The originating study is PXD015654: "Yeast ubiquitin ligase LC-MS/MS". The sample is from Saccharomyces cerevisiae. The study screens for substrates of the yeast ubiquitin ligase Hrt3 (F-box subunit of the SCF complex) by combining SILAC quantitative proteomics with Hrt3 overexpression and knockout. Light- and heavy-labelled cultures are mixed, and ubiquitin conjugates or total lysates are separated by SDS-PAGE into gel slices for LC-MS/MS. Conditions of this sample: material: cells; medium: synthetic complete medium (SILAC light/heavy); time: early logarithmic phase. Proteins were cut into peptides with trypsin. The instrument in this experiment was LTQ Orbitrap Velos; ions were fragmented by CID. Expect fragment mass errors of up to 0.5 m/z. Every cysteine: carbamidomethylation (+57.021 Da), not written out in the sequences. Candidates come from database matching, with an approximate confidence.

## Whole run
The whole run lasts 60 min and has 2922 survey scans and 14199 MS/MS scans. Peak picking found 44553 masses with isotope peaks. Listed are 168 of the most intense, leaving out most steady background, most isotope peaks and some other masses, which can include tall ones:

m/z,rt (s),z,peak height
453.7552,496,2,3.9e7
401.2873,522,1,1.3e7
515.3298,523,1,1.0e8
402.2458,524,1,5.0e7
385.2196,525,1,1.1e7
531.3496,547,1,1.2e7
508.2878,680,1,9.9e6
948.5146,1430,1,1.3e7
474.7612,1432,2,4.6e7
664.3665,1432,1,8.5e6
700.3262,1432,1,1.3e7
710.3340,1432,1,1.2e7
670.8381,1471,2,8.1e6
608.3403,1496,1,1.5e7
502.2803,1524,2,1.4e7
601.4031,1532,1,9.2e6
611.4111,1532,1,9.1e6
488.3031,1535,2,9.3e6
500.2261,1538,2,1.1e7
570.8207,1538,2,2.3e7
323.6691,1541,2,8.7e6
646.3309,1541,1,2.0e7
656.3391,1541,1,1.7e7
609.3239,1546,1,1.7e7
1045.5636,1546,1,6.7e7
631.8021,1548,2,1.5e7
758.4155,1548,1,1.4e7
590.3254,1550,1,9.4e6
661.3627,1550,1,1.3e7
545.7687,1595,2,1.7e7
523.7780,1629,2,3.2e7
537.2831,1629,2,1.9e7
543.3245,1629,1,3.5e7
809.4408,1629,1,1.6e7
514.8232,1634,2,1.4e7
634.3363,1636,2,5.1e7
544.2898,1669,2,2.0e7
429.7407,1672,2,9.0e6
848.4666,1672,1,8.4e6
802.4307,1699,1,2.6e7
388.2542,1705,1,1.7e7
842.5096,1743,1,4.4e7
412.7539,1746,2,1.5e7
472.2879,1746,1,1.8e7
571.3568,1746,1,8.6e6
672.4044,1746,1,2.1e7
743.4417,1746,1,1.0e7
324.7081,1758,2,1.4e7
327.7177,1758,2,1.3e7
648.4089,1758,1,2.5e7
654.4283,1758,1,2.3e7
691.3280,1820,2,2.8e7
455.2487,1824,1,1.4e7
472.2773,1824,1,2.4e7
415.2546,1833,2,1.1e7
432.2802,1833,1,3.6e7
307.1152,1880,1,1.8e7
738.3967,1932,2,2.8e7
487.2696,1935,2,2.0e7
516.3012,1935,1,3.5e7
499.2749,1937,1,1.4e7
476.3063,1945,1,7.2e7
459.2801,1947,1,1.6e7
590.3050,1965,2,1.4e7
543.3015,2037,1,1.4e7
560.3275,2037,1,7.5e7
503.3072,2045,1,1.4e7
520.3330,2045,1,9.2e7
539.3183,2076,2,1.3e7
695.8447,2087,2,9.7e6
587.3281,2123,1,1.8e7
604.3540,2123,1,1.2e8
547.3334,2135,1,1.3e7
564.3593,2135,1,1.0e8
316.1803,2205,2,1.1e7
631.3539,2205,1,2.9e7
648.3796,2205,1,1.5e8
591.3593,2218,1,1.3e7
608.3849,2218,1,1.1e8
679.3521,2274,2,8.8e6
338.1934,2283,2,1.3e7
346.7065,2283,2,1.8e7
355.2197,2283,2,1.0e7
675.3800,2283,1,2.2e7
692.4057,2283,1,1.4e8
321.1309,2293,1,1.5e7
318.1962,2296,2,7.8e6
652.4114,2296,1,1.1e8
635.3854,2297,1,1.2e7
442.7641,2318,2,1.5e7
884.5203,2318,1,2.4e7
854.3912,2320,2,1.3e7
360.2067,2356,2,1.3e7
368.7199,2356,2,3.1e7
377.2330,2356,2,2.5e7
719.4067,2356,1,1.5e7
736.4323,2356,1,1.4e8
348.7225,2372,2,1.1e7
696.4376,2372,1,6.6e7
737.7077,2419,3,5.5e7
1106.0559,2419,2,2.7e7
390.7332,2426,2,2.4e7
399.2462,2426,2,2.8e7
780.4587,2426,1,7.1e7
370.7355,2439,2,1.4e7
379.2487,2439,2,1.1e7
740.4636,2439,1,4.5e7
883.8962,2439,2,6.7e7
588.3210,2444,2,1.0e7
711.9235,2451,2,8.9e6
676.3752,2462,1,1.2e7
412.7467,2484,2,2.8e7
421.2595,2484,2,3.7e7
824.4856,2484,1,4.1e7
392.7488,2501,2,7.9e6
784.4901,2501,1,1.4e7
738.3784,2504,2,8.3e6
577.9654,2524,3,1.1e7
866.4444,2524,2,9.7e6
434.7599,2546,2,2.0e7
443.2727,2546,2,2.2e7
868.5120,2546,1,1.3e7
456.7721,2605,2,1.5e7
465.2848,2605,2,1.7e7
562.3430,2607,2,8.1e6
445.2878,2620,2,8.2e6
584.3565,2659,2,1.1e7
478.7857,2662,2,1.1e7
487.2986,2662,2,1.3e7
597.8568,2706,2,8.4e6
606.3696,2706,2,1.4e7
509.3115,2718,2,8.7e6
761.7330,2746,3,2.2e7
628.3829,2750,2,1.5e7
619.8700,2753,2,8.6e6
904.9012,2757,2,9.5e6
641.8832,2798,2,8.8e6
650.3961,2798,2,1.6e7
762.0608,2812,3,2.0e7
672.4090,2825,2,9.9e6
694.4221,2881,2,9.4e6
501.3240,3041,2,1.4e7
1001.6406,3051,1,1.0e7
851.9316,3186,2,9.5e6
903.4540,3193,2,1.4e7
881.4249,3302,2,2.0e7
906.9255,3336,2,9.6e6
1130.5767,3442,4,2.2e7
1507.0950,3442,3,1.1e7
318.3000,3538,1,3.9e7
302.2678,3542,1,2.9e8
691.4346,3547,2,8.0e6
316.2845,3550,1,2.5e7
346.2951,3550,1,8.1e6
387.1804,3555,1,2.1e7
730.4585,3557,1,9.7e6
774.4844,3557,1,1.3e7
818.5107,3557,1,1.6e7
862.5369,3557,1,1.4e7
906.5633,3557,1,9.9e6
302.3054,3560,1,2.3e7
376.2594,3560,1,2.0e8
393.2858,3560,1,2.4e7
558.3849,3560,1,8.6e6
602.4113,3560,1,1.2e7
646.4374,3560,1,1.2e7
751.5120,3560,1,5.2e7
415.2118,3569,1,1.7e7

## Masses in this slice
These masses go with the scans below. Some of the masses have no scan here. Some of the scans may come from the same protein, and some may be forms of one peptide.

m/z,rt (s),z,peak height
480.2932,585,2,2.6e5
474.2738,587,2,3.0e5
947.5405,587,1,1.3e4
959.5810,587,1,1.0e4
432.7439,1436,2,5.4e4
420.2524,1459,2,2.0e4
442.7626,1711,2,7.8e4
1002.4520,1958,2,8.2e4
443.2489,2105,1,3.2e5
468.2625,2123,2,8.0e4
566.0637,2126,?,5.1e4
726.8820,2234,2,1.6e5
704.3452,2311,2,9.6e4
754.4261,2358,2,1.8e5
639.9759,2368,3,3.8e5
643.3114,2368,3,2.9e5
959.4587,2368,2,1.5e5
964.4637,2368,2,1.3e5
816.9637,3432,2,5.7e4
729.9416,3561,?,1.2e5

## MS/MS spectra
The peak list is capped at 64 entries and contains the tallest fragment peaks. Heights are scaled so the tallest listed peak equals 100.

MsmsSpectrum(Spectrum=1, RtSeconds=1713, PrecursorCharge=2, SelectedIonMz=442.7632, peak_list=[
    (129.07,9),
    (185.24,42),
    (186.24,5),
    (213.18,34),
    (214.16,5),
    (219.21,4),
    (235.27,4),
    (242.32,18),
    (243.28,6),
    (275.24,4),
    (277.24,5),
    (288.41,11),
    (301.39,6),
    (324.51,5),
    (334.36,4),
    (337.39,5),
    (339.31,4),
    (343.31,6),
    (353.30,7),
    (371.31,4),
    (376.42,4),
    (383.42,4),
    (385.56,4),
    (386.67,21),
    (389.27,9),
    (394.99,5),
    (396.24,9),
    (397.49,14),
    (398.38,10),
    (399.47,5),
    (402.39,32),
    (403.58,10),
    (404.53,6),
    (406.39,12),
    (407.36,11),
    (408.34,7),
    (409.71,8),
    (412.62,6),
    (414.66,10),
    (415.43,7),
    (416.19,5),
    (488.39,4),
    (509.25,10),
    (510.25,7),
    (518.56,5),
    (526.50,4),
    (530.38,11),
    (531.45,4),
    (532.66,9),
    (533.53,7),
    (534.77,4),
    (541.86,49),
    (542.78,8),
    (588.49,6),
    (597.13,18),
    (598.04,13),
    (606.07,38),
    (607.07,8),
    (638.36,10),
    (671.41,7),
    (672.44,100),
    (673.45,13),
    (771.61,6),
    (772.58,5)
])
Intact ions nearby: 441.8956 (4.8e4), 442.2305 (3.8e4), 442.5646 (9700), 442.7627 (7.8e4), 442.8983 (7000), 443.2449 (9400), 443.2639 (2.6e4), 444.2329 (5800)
Fragment ions: y(3)+ at 396.24; y(4)+ at 509.25; y(5)+ at 672.44; b(2)+ at 213.18; b(3)+ at 376.42; a(2)+ at 185.24; y(5)+ 13C at 673.45
Sequence: IVYLNEK[Label:13C(6)] - probable, 90%
Protein: Protein ARG5,6, mitochondrial (ARG5,6, Q01217)

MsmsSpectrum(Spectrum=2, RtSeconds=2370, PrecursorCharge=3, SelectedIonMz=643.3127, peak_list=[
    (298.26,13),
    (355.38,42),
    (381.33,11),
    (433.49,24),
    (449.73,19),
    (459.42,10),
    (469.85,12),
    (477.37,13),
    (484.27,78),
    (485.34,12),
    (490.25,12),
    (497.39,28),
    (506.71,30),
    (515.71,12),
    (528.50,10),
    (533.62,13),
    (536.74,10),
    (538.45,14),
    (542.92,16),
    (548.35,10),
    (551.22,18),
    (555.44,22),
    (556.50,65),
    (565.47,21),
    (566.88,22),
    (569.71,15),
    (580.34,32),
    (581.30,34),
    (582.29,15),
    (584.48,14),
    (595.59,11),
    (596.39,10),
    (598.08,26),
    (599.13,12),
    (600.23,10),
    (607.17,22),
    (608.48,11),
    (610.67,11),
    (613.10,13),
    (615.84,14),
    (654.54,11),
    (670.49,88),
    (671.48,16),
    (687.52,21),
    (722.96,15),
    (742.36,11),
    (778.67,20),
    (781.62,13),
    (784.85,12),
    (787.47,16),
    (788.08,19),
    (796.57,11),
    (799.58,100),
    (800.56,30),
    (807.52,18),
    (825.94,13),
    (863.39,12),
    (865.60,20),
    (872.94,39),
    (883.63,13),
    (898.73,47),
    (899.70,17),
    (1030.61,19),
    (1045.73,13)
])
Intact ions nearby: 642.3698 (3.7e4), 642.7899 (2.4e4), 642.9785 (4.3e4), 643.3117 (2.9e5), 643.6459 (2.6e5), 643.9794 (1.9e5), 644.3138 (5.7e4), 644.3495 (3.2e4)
Fragment ions: y(2)+ at 298.26; y(3)+ at 355.38; y(4)+ at 484.27; y(5)+ at 555.44; y(6)+ at 670.49; y(7)+ at 799.58; y(8)+ at 898.73; y(9)+ at 1045.73; y(10)++ at 566.88; b(5)+ at 581.30; b(8)+ at 796.57; b(9)+ at 883.63; b(10)+ at 1030.61; b(11)++ at 565.47; b(13)++ at 687.52; b(14)++ at 722.96; b(15)++ at 787.47; y(5)-NH3+ at 538.45; b(11)-H2O++ at 556.50; y(4)+ 13C at 485.34; b(5)+ 13C at 582.29; y(6)+ 13C at 671.48; y(7)+ 13C at 800.56; y(8)+ 13C at 899.70
Sequence: VHACIGGTSFVEDAEGLR[Label:13C(6)15N(4)] - confident, 99%
Protein: ATP-dependent RNA helicase eIF4A (TIF1, P10081)

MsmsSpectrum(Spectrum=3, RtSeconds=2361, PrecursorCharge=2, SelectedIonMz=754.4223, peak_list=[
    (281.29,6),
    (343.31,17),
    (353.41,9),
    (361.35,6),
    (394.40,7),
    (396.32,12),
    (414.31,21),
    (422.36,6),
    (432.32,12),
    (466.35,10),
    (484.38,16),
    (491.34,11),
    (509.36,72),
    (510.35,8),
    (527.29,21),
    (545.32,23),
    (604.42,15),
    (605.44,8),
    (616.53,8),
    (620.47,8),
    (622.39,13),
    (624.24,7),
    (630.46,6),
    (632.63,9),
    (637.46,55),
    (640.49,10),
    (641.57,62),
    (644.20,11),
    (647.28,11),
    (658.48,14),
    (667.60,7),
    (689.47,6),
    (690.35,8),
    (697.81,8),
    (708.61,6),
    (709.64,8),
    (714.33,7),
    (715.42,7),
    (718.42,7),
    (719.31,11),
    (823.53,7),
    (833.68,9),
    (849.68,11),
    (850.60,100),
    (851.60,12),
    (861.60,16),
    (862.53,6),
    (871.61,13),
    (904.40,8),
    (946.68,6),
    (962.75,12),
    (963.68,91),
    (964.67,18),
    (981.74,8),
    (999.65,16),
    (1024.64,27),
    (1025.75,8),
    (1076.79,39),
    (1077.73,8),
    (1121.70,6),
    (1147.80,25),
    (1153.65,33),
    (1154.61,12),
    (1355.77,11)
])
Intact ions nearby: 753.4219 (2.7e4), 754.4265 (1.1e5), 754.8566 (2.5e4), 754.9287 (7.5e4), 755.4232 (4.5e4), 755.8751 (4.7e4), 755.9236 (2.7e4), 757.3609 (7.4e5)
Fragment ions: y(2)+ at 281.29; y(3)+ at 394.40; y(4)+ at 509.36; y(5)+ at 637.46; y(7)+ at 850.60; y(8)+ at 963.68; y(9)+ at 1076.79; y(10)+ at 1147.80; y(11)++ at 624.24; y(12)++ at 667.60; b(4)+ at 361.35; b(5)+ at 432.32; b(6)+ at 545.32; b(7)+ at 658.48; b(9)+ at 871.61; b(10)+ at 999.65; b(13)+ at 1355.77; y(4)-H2O+ at 491.34; y(5)-NH3+ at 620.47; y(6)-H2O+ at 718.42; y(8)-NH3+ at 946.68; b(4)-H2O+ at 343.31; b(5)-H2O+ at 414.31; b(6)-H2O+ at 527.29; b(7)-H2O+ at 640.49; b(10)-H2O+ at 981.74; a(7)+ at 630.46; y(4)+ 13C at 510.35; y(7)+ 13C at 851.60; y(8)+ 13C at 964.67; y(9)+ 13C at 1077.73
Sequence: SSSVAIINVQDLQK[Label:13C(6)] - confident, 99%
Protein: Protein ARG5,6, mitochondrial (ARG5,6, Q01217)

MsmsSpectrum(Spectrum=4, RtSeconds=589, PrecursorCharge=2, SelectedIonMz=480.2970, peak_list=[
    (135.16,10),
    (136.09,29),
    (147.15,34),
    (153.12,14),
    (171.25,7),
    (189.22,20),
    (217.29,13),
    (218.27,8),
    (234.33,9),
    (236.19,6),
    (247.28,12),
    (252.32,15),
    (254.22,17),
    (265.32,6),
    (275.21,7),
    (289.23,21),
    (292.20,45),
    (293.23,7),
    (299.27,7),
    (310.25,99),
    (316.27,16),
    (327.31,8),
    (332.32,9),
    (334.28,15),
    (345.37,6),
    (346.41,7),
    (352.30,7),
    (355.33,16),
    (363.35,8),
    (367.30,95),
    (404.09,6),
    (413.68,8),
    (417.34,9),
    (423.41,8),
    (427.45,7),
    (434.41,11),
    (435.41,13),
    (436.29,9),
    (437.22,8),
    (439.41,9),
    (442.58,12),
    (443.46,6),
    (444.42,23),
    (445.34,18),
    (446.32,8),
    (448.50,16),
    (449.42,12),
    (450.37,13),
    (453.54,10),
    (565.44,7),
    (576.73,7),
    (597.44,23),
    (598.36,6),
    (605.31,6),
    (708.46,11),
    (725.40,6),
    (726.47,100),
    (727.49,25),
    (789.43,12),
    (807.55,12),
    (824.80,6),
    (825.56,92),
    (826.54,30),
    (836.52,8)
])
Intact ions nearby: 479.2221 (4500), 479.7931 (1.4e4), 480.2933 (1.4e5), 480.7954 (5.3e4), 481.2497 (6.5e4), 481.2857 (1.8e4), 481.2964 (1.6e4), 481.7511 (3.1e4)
Fragment ions: y(1)+ at 153.12; y(2)+ at 254.22; y(3)+ at 355.33; y(5)+ at 597.44; y(5)++ at 299.27; y(6)+ at 726.47; y(7)+ at 825.56; b(2)+ at 234.33; b(3)+ at 363.35; b(5)+ at 605.31; b(7)+ at 807.55; y(1)-H2O+ at 135.16; y(2)-H2O+ at 236.19; y(4)-H2O+ at 450.37; y(6)-H2O+ at 708.46; b(2)-NH3+ at 217.29; b(3)-H2O+ at 345.37; b(3)-NH3+ at 346.41; b(7)-H2O+ at 789.43; y(5)+ 13C at 598.36; y(6)+ 13C at 727.49; y(7)+ 13C at 826.54
Sequence: K[Label:13C(6)]VEELTTK[Label:13C(6)] - probable, 90%
Protein: ATP-dependent RNA helicase eIF4A (TIF1, P10081)

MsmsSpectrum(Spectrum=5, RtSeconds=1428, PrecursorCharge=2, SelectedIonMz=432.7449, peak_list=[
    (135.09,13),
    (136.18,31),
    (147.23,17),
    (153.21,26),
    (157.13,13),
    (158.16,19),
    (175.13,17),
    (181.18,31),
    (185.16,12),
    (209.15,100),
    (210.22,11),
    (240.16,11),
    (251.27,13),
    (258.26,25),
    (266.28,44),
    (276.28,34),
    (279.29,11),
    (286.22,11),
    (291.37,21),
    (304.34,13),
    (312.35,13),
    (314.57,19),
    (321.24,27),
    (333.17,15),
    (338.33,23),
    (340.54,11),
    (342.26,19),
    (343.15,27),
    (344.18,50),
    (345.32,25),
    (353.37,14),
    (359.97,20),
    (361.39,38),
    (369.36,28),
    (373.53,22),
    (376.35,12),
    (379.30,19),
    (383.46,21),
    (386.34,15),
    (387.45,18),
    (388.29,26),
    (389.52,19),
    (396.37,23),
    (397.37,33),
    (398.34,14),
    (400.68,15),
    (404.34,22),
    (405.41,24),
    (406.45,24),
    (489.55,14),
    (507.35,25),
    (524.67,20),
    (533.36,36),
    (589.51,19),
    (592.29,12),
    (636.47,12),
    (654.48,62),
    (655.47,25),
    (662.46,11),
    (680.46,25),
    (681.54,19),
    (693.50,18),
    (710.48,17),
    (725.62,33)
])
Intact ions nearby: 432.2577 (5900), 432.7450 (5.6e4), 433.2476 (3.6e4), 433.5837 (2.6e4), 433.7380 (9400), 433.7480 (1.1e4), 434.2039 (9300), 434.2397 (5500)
Fragment ions: y(1)+ at 147.23; y(2)+ at 276.28; y(3)+ at 405.41; y(4)+ at 533.36; y(5)+ at 680.46; b(2)+ at 185.16; b(5)+ at 589.51; y(3)-NH3+ at 388.29; a(2)+ at 157.13; a(3)+ at 304.34
Sequence: LAFKEEK - confident, 99%
Protein: Tyrosine--tRNA ligase, cytoplasmic (TYS1, P36421)

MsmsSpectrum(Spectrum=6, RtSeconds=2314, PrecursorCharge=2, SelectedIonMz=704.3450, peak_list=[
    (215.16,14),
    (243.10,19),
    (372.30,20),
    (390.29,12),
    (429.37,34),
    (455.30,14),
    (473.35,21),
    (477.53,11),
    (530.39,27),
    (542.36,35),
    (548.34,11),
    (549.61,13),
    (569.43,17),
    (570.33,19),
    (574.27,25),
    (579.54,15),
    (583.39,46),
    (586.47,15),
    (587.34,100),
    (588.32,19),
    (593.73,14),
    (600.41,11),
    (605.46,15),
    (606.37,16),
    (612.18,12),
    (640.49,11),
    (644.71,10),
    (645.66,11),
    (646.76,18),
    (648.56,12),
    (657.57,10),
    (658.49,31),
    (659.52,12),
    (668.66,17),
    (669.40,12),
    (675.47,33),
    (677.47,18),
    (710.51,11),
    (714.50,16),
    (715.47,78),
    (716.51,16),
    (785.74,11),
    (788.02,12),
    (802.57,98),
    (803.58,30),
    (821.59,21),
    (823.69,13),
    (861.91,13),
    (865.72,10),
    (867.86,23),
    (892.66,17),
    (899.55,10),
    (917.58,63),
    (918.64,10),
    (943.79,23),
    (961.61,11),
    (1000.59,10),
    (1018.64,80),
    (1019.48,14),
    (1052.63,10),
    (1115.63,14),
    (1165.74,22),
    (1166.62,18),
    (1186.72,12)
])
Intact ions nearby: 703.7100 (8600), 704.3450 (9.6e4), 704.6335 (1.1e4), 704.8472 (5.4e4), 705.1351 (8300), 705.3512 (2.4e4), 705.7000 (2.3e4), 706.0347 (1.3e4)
Fragment ions: y(3)+ at 429.37; y(4)+ at 530.39; y(5)+ at 587.34; y(6)+ at 658.49; y(7)+ at 715.47; y(8)+ at 802.57; y(9)+ at 917.58; y(10)+ at 1018.64; y(11)+ at 1165.74; y(11)++ at 583.39; b(3)+ at 390.29; b(5)+ at 606.37; b(8)+ at 821.59; y(5)-H2O+ at 569.43; y(9)-H2O+ at 899.55; y(10)-H2O+ at 1000.59; b(3)-H2O+ at 372.30; b(4)-H2O+ at 473.35; b(6)-H2O+ at 675.47; b(10)-H2O+ at 961.61; y(6)+ 13C at 659.52; y(7)+ 13C at 716.51; y(8)+ 13C at 803.58; y(9)+ 13C at 918.64; y(10)+ 13C at 1019.48; y(11)+ 13C at 1166.62
Sequence: ELFTDSGAGTMIR[Label:13C(6)15N(4)] - confident, 99%
Protein: Protein ARG5,6, mitochondrial (ARG5,6, Q01217)

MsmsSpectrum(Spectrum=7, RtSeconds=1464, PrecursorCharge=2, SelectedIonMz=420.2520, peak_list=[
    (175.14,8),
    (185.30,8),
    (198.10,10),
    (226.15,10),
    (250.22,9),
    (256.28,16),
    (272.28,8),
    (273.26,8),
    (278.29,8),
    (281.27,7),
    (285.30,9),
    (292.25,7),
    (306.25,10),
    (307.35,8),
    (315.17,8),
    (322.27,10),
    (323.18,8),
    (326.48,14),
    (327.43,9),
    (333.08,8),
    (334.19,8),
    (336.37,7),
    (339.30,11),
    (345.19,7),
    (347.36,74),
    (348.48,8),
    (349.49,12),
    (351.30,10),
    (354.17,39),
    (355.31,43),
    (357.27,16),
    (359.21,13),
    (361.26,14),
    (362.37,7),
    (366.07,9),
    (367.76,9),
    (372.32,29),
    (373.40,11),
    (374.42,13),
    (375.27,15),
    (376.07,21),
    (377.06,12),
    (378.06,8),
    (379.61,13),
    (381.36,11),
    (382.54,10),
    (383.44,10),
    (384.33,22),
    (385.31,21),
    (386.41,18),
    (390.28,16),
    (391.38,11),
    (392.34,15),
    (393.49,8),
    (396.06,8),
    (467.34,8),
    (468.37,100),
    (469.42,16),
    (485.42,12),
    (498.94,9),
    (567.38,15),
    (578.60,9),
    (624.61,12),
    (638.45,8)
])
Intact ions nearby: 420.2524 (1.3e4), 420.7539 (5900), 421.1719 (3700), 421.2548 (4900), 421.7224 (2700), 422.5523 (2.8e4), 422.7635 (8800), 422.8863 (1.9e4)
Fragment ions: y(1)+ at 185.30; y(2)+ at 256.28; y(3)+ at 355.31; y(4)+ at 468.37; y(6)+ at 624.61; b(4)+ at 273.26; b(5)+ at 372.32; b(6)+ at 485.42; y(7)-H2O++ at 347.36; b(3)-H2O+ at 198.10; b(6)-H2O+ at 467.34; y(4)+ 13C at 469.42
Sequence: AGSGVIVAR[Label:13C(6)15N(4)] - confident, 99%
Protein: LAS seventeen-binding protein 3 (LSB3, P43603) (or a close relative)

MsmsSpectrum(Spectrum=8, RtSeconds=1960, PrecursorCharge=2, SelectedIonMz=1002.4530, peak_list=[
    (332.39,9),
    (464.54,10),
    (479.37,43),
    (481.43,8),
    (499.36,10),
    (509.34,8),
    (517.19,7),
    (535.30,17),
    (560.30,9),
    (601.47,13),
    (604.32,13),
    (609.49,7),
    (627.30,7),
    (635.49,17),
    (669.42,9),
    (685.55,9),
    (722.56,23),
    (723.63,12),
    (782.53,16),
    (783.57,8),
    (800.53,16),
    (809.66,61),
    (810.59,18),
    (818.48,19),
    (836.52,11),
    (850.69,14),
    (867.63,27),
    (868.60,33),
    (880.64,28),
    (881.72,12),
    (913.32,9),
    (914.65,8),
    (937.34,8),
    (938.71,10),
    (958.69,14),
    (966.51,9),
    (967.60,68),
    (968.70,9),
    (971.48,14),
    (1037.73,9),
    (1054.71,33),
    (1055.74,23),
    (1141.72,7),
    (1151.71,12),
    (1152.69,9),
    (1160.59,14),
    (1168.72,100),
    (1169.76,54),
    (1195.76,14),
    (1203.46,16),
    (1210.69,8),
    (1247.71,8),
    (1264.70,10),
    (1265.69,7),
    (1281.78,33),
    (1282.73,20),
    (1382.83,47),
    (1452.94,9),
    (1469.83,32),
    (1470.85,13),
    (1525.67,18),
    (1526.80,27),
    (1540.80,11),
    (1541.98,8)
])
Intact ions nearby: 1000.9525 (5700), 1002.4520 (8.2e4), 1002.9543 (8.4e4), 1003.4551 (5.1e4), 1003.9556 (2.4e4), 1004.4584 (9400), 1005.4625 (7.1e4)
Fragment ions: y(3)+ at 332.39; y(4)+ at 479.37; y(6)+ at 635.49; y(7)+ at 722.56; y(8)+ at 809.66; y(9)+ at 880.64; y(10)+ at 967.60; y(11)+ at 1054.71; y(12)+ at 1168.72; y(13)+ at 1281.78; y(14)+ at 1382.83; y(15)+ at 1469.83; y(16)+ at 1540.80; b(5)+ at 535.30; b(8)+ at 836.52; b(12)+ at 1195.76; b(16)+ at 1525.67; y(12)-NH3+ at 1151.71; b(5)-H2O+ at 517.19; b(6)-H2O+ at 604.32; b(8)-H2O+ at 818.48; y(13)-NH3+ or b(13)-H2O+ at 1264.70; y(7)+ 13C at 723.63; y(8)+ 13C at 810.59; y(9)+ 13C at 881.72; y(10)+ 13C at 968.70; y(11)+ 13C at 1055.74; y(12)-NH3+ 13C at 1152.69; y(12)+ 13C at 1169.76; y(15)+ 13C at 1470.85; y(16)+ 13C at 1541.98
Sequence: SCDTASTLNSSASSGVFANK - confident, 99%
Protein: Protein ARG5,6, mitochondrial (ARG5,6, Q01217)

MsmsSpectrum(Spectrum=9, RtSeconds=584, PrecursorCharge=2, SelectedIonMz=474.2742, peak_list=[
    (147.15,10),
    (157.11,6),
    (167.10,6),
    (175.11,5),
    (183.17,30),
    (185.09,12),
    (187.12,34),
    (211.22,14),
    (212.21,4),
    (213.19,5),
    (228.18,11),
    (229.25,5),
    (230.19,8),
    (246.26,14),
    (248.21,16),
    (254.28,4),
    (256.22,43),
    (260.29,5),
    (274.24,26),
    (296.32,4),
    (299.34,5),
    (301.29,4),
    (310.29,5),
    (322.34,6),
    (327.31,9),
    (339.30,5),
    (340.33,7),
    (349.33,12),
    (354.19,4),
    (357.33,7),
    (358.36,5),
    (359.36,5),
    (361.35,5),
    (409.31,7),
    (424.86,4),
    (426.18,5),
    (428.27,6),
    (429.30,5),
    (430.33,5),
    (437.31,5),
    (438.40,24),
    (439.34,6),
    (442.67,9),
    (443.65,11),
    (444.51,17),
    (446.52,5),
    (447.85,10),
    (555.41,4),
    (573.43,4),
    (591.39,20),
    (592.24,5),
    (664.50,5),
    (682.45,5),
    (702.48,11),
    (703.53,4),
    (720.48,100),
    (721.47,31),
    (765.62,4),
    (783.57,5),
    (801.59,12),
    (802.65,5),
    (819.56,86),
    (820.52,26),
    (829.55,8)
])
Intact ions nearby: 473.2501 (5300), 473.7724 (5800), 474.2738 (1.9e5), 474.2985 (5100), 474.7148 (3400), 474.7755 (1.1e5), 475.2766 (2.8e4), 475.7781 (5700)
Fragment ions: y(1)+ at 147.15; y(2)+ at 248.21; y(3)+ at 349.33; y(5)+ at 591.39; y(6)+ at 720.48; y(7)+ at 819.56; b(2)+ at 228.18; b(3)+ at 357.33; b(7)+ at 801.59; y(2)-H2O+ at 230.19; y(5)-H2O+ at 573.43; y(6)-H2O+ at 702.48; b(2)-NH3+ at 211.22; b(3)-H2O+ at 339.30; b(3)-NH3+ at 340.33; b(6)-H2O+ at 682.45; b(7)-H2O+ at 783.57; y(5)+ 13C at 592.24; y(6)-H2O+ 13C at 703.53; y(6)+ 13C at 721.47; b(7)+ 13C at 802.65; y(7)+ 13C at 820.52
Sequence: KVEELTTK - confident, 99%
Protein: ATP-dependent RNA helicase eIF4A (TIF1, P10081)

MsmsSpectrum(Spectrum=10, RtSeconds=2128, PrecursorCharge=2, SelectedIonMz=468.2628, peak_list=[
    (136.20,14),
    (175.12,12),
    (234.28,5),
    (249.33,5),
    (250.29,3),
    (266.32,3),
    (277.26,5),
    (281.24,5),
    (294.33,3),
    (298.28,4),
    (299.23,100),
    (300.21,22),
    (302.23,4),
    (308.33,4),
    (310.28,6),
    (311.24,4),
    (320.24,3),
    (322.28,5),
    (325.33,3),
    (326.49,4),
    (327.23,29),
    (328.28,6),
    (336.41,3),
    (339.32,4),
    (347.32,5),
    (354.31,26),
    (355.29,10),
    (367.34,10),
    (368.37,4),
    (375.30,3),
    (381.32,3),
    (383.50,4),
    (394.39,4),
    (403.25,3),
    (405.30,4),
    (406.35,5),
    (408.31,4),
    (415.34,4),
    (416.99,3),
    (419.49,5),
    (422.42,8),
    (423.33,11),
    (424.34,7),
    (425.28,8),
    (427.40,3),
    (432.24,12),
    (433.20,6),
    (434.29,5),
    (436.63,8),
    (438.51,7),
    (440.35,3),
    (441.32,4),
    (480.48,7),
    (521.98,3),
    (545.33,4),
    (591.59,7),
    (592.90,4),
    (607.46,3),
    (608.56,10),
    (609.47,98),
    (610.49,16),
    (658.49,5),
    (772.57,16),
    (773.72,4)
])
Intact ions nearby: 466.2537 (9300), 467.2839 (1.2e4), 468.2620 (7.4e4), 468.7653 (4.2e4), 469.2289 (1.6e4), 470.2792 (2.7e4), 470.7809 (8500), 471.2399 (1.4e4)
Fragment ions: y(2)+ at 266.32; y(3)+ at 367.34; y(4)+ at 480.48; y(5)+ at 609.47; y(6)+ at 772.57; b(2)+ at 327.23; a(2)+ at 299.23; y(5)+ 13C at 610.49; y(6)+ 13C at 773.72
Sequence: YYELTIK[Label:13C(6)] - confident, 99%
Protein: Tyrosine--tRNA ligase, cytoplasmic (TYS1, P36421)

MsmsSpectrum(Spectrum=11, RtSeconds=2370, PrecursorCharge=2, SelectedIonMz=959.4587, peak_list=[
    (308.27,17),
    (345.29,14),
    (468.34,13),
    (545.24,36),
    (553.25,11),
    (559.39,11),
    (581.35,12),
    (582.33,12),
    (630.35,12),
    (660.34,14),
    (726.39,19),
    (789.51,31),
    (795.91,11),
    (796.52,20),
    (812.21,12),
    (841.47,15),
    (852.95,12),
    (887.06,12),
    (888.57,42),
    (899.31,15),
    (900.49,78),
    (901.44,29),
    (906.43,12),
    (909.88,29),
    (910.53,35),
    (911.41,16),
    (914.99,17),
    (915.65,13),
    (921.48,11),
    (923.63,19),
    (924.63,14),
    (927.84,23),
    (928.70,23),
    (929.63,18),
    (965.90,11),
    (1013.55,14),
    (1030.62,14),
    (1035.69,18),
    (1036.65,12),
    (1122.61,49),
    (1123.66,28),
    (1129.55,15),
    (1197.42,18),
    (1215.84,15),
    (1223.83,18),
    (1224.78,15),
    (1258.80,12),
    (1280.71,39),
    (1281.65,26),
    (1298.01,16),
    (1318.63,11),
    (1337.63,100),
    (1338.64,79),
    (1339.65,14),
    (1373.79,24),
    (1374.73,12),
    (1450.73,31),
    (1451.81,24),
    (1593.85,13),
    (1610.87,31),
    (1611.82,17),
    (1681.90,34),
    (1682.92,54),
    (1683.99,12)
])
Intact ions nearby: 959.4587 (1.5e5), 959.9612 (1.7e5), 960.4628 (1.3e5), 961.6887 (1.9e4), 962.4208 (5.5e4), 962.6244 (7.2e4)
Relative to scan 2, the neutral mass is about 10.01 Da lighter. The peaks in common include scan 2's b(5)+, b(8)+ and b(10)+. Shifted by that mass: that scan's y(3)+ to 345.29, y(5)+ to 545.24, y(7)+ to 789.51, y(8)+ to 888.57, y(9)+ to 1035.69.
Fragment ions: y(3)+ at 345.29; y(5)+ at 545.24; y(7)+ at 789.51; y(8)+ at 888.57; y(9)+ at 1035.69; y(10)+ at 1122.61; y(11)+ at 1223.83; y(12)+ at 1280.71; y(13)+ at 1337.63; y(14)+ at 1450.73; y(15)+ at 1610.87; y(16)+ at 1681.90; y(16)++ at 841.47; b(3)+ at 308.27; b(4)+ at 468.34; b(5)+ at 581.35; b(8)+ at 796.52; b(10)+ at 1030.62; b(11)+ at 1129.55; b(12)+ at 1258.80; b(13)+ at 1373.79; y(15)-NH3+ at 1593.85; y(9)+ 13C at 1036.65; y(10)+ 13C at 1123.66; y(11)+ 13C at 1224.78; y(12)+ 13C at 1281.65; y(13)+ 13C at 1338.64; b(13)+ 13C at 1374.73; y(14)+ 13C at 1451.81; y(15)+ 13C at 1611.82
Sequence: VHACIGGTSFVEDAEGLR - confident, 99%
Protein: ATP-dependent RNA helicase eIF4A (TIF1, P10081)

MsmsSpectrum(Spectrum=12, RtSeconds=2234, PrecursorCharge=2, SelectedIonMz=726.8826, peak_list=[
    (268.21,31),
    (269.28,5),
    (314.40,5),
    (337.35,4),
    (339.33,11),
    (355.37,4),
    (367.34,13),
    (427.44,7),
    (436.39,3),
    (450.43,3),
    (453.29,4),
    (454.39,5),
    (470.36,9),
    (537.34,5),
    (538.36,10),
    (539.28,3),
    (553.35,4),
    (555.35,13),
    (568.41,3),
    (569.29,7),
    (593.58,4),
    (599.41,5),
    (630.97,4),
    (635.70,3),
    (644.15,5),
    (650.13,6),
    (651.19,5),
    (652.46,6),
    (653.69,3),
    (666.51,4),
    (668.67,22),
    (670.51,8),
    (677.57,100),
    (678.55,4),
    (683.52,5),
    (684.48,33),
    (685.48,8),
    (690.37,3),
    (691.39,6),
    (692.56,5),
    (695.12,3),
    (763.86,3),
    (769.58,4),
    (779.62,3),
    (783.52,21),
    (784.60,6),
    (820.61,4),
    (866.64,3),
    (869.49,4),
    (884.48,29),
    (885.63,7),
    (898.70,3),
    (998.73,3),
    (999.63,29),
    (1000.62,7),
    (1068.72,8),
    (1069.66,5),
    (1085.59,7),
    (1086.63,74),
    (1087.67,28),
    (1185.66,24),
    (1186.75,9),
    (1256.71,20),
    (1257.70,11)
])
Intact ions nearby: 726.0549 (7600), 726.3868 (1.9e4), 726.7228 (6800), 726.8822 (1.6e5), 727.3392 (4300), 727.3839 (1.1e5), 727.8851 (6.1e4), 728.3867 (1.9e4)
Fragment ions: y(2)+ at 314.40; y(3)+ at 427.44; y(4)+ at 555.35; y(5)+ at 684.48; y(6)+ at 783.52; y(7)+ at 884.48; y(8)+ at 999.63; y(9)+ at 1086.63; y(10)+ at 1185.66; y(10)++ at 593.58; y(11)+ at 1256.71; y(12)++ at 677.57; b(3)+ at 268.21; b(4)+ at 367.34; b(5)+ at 454.39; b(6)+ at 569.29; b(7)+ at 670.51; b(8)+ at 769.58; y(4)-H2O+ at 537.34; y(4)-NH3+ at 538.36; y(5)-H2O+ at 666.51; y(7)-H2O+ at 866.64; y(12)-H2O++ at 668.67; b(5)-H2O+ at 436.39; b(7)-H2O+ at 652.46; a(4)+ at 339.33; y(4)-NH3+ 13C at 539.28; y(5)+ 13C at 685.48; y(6)+ 13C at 784.60; y(7)+ 13C at 885.63; y(8)+ 13C at 1000.62; y(9)+ 13C at 1087.67; y(10)+ 13C at 1186.75; y(11)+ 13C at 1257.70
Sequence: VPAVSDTVEQLER[Label:13C(6)15N(4)] - confident, 99%
Protein: Protein RCR1 (RCR1, P38212)

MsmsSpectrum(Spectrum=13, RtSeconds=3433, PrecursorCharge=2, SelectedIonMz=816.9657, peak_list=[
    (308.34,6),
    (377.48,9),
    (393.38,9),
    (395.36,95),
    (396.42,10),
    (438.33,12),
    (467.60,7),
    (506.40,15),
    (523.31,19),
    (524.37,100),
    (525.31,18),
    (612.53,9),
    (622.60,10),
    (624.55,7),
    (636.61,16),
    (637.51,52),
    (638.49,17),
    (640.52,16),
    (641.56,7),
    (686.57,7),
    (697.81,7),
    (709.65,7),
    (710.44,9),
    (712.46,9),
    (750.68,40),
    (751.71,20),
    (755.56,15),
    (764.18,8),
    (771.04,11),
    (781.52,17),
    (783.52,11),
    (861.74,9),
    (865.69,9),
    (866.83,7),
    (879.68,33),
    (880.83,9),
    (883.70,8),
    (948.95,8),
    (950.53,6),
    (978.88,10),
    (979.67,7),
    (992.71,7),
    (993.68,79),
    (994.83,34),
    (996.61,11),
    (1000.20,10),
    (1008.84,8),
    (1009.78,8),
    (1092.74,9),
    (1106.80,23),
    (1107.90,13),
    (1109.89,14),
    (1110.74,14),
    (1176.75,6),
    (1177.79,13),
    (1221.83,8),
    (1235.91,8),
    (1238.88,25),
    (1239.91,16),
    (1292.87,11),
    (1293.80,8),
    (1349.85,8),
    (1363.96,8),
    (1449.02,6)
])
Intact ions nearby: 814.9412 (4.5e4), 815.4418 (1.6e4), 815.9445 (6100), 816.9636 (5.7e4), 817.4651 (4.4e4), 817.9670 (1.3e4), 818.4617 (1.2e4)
Fragment ions: y(3)+ at 395.36; y(4)+ at 524.37; y(5)+ at 637.51; y(6)+ at 750.68; y(7)+ at 879.68; y(8)+ at 993.68; y(9)+ at 1106.80; y(10)+ at 1177.79; y(11)+ at 1292.87; y(12)+ at 1363.96; b(7)+ at 640.52; b(9)+ at 883.70; b(10)+ at 996.61; b(11)+ at 1109.89; b(12)+ at 1238.88; b(14)+ at 1449.02; y(3)-H2O+ at 377.48; y(4)-H2O+ at 506.40; y(7)-H2O+ at 861.74; b(5)-H2O+ at 438.33; b(7)-H2O+ at 622.60; b(11)-NH3+ at 1092.74; b(12)-NH3+ at 1221.83; a(7)+ at 612.53; y(3)+ 13C at 396.42; y(4)+ 13C at 525.31; y(5)+ 13C at 638.49; b(7)+ 13C at 641.56; y(6)+ 13C at 751.71; y(7)+ 13C at 880.83; y(8)+ 13C at 994.83; y(9)+ 13C at 1107.90; b(12)+ 13C at 1239.91; y(11)+ 13C at 1293.80
Sequence: IGVADAINELLEPIR[Label:13C(6)15N(4)] - confident, 99%
Protein: Tyrosine--tRNA ligase, cytoplasmic (TYS1, P36421)

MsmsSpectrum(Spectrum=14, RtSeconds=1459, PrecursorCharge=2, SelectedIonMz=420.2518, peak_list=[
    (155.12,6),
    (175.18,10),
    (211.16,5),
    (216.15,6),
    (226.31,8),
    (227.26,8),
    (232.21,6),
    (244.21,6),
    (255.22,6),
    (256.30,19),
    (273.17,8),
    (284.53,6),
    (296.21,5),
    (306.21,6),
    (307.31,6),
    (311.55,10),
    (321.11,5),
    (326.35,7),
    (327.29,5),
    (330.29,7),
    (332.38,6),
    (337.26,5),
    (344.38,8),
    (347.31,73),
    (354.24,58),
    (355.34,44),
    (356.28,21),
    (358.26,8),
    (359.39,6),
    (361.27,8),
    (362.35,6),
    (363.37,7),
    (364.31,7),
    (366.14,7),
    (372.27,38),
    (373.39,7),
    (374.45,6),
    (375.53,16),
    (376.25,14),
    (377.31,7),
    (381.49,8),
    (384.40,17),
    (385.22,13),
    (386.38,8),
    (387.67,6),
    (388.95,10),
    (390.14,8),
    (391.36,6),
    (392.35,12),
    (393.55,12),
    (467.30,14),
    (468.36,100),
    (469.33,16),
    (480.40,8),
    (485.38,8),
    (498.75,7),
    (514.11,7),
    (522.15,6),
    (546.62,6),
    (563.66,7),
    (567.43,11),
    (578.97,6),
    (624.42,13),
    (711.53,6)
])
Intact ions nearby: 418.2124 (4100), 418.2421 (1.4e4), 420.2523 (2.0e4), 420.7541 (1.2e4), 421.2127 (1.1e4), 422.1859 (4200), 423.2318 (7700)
Same precursor as scan 7 and at about the same time. Shared peaks include scan 7's b(4)+, b(5)+, b(6)+, y(2)+, y(3)+, y(4)+ and y(6)+.
Fragment ions: y(2)+ at 256.30; y(3)+ at 355.34; y(4)+ at 468.36; y(5)+ at 567.43; y(6)+ at 624.42; y(7)+ at 711.53; b(3)+ at 216.15; b(4)+ at 273.17; b(5)+ at 372.27; b(6)+ at 485.38; y(3)-H2O+ at 337.26; y(7)-H2O++ at 347.31; b(4)-H2O+ at 255.22; b(5)-H2O+ at 354.24; b(6)-H2O+ at 467.30; b(5)+ 13C at 373.39; y(4)+ 13C at 469.33
Sequence: AGSGVIVAR[Label:13C(6)15N(4)] - confident, 99%
Protein: LAS seventeen-binding protein 3 (LSB3, P43603) (or a close relative)

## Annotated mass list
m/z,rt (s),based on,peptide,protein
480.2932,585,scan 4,K[Label:13C(6)]VEELTTK[Label:13C(6)],TIF1
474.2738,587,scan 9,KVEELTTK,TIF1
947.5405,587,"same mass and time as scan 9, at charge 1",KVEELTTK,TIF1
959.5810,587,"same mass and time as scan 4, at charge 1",K[Label:13C(6)]VEELTTK[Label:13C(6)],TIF1
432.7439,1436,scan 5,LAFKEEK,TYS1
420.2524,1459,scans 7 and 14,AGSGVIVAR[Label:13C(6)15N(4)],LSB3 (or a close relative)
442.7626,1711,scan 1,IVYLNEK[Label:13C(6)],"ARG5,6"
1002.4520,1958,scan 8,SCDTASTLNSSASSGVFANK,"ARG5,6"
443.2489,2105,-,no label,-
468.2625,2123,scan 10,YYELTIK[Label:13C(6)],TYS1
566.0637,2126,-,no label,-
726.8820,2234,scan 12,VPAVSDTVEQLER[Label:13C(6)15N(4)],RCR1
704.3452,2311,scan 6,ELFTDSGAGTMIR[Label:13C(6)15N(4)],"ARG5,6"
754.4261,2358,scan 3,SSSVAIINVQDLQK[Label:13C(6)],"ARG5,6"
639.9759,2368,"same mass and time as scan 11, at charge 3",VHACIGGTSFVEDAEGLR,TIF1
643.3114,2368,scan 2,VHACIGGTSFVEDAEGLR[Label:13C(6)15N(4)],TIF1
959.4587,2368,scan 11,VHACIGGTSFVEDAEGLR,TIF1
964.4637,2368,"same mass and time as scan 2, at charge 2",VHACIGGTSFVEDAEGLR[Label:13C(6)15N(4)],TIF1
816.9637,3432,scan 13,IGVADAINELLEPIR[Label:13C(6)15N(4)],TYS1
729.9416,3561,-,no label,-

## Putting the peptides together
- Scans 1, 3, 6 and 8: 4 peptides of Protein ARG5,6, mitochondrial (ARG5,6, Q01217). These scans cover residues 266-272, 323-349 and 500-519 of its 863 residues.
- Scans 2, 4, 9 and 11: 2 peptides of ATP-dependent RNA helicase eIF4A (TIF1, P10081). These scans cover residues 121-138 and 272-279 of its 395 residues.
- Scans 5, 10 and 13: 3 peptides of Tyrosine--tRNA ligase, cytoplasmic (TYS1, P36421). These scans cover residues 100-106, 310-316 and 324-338 of its 394 residues.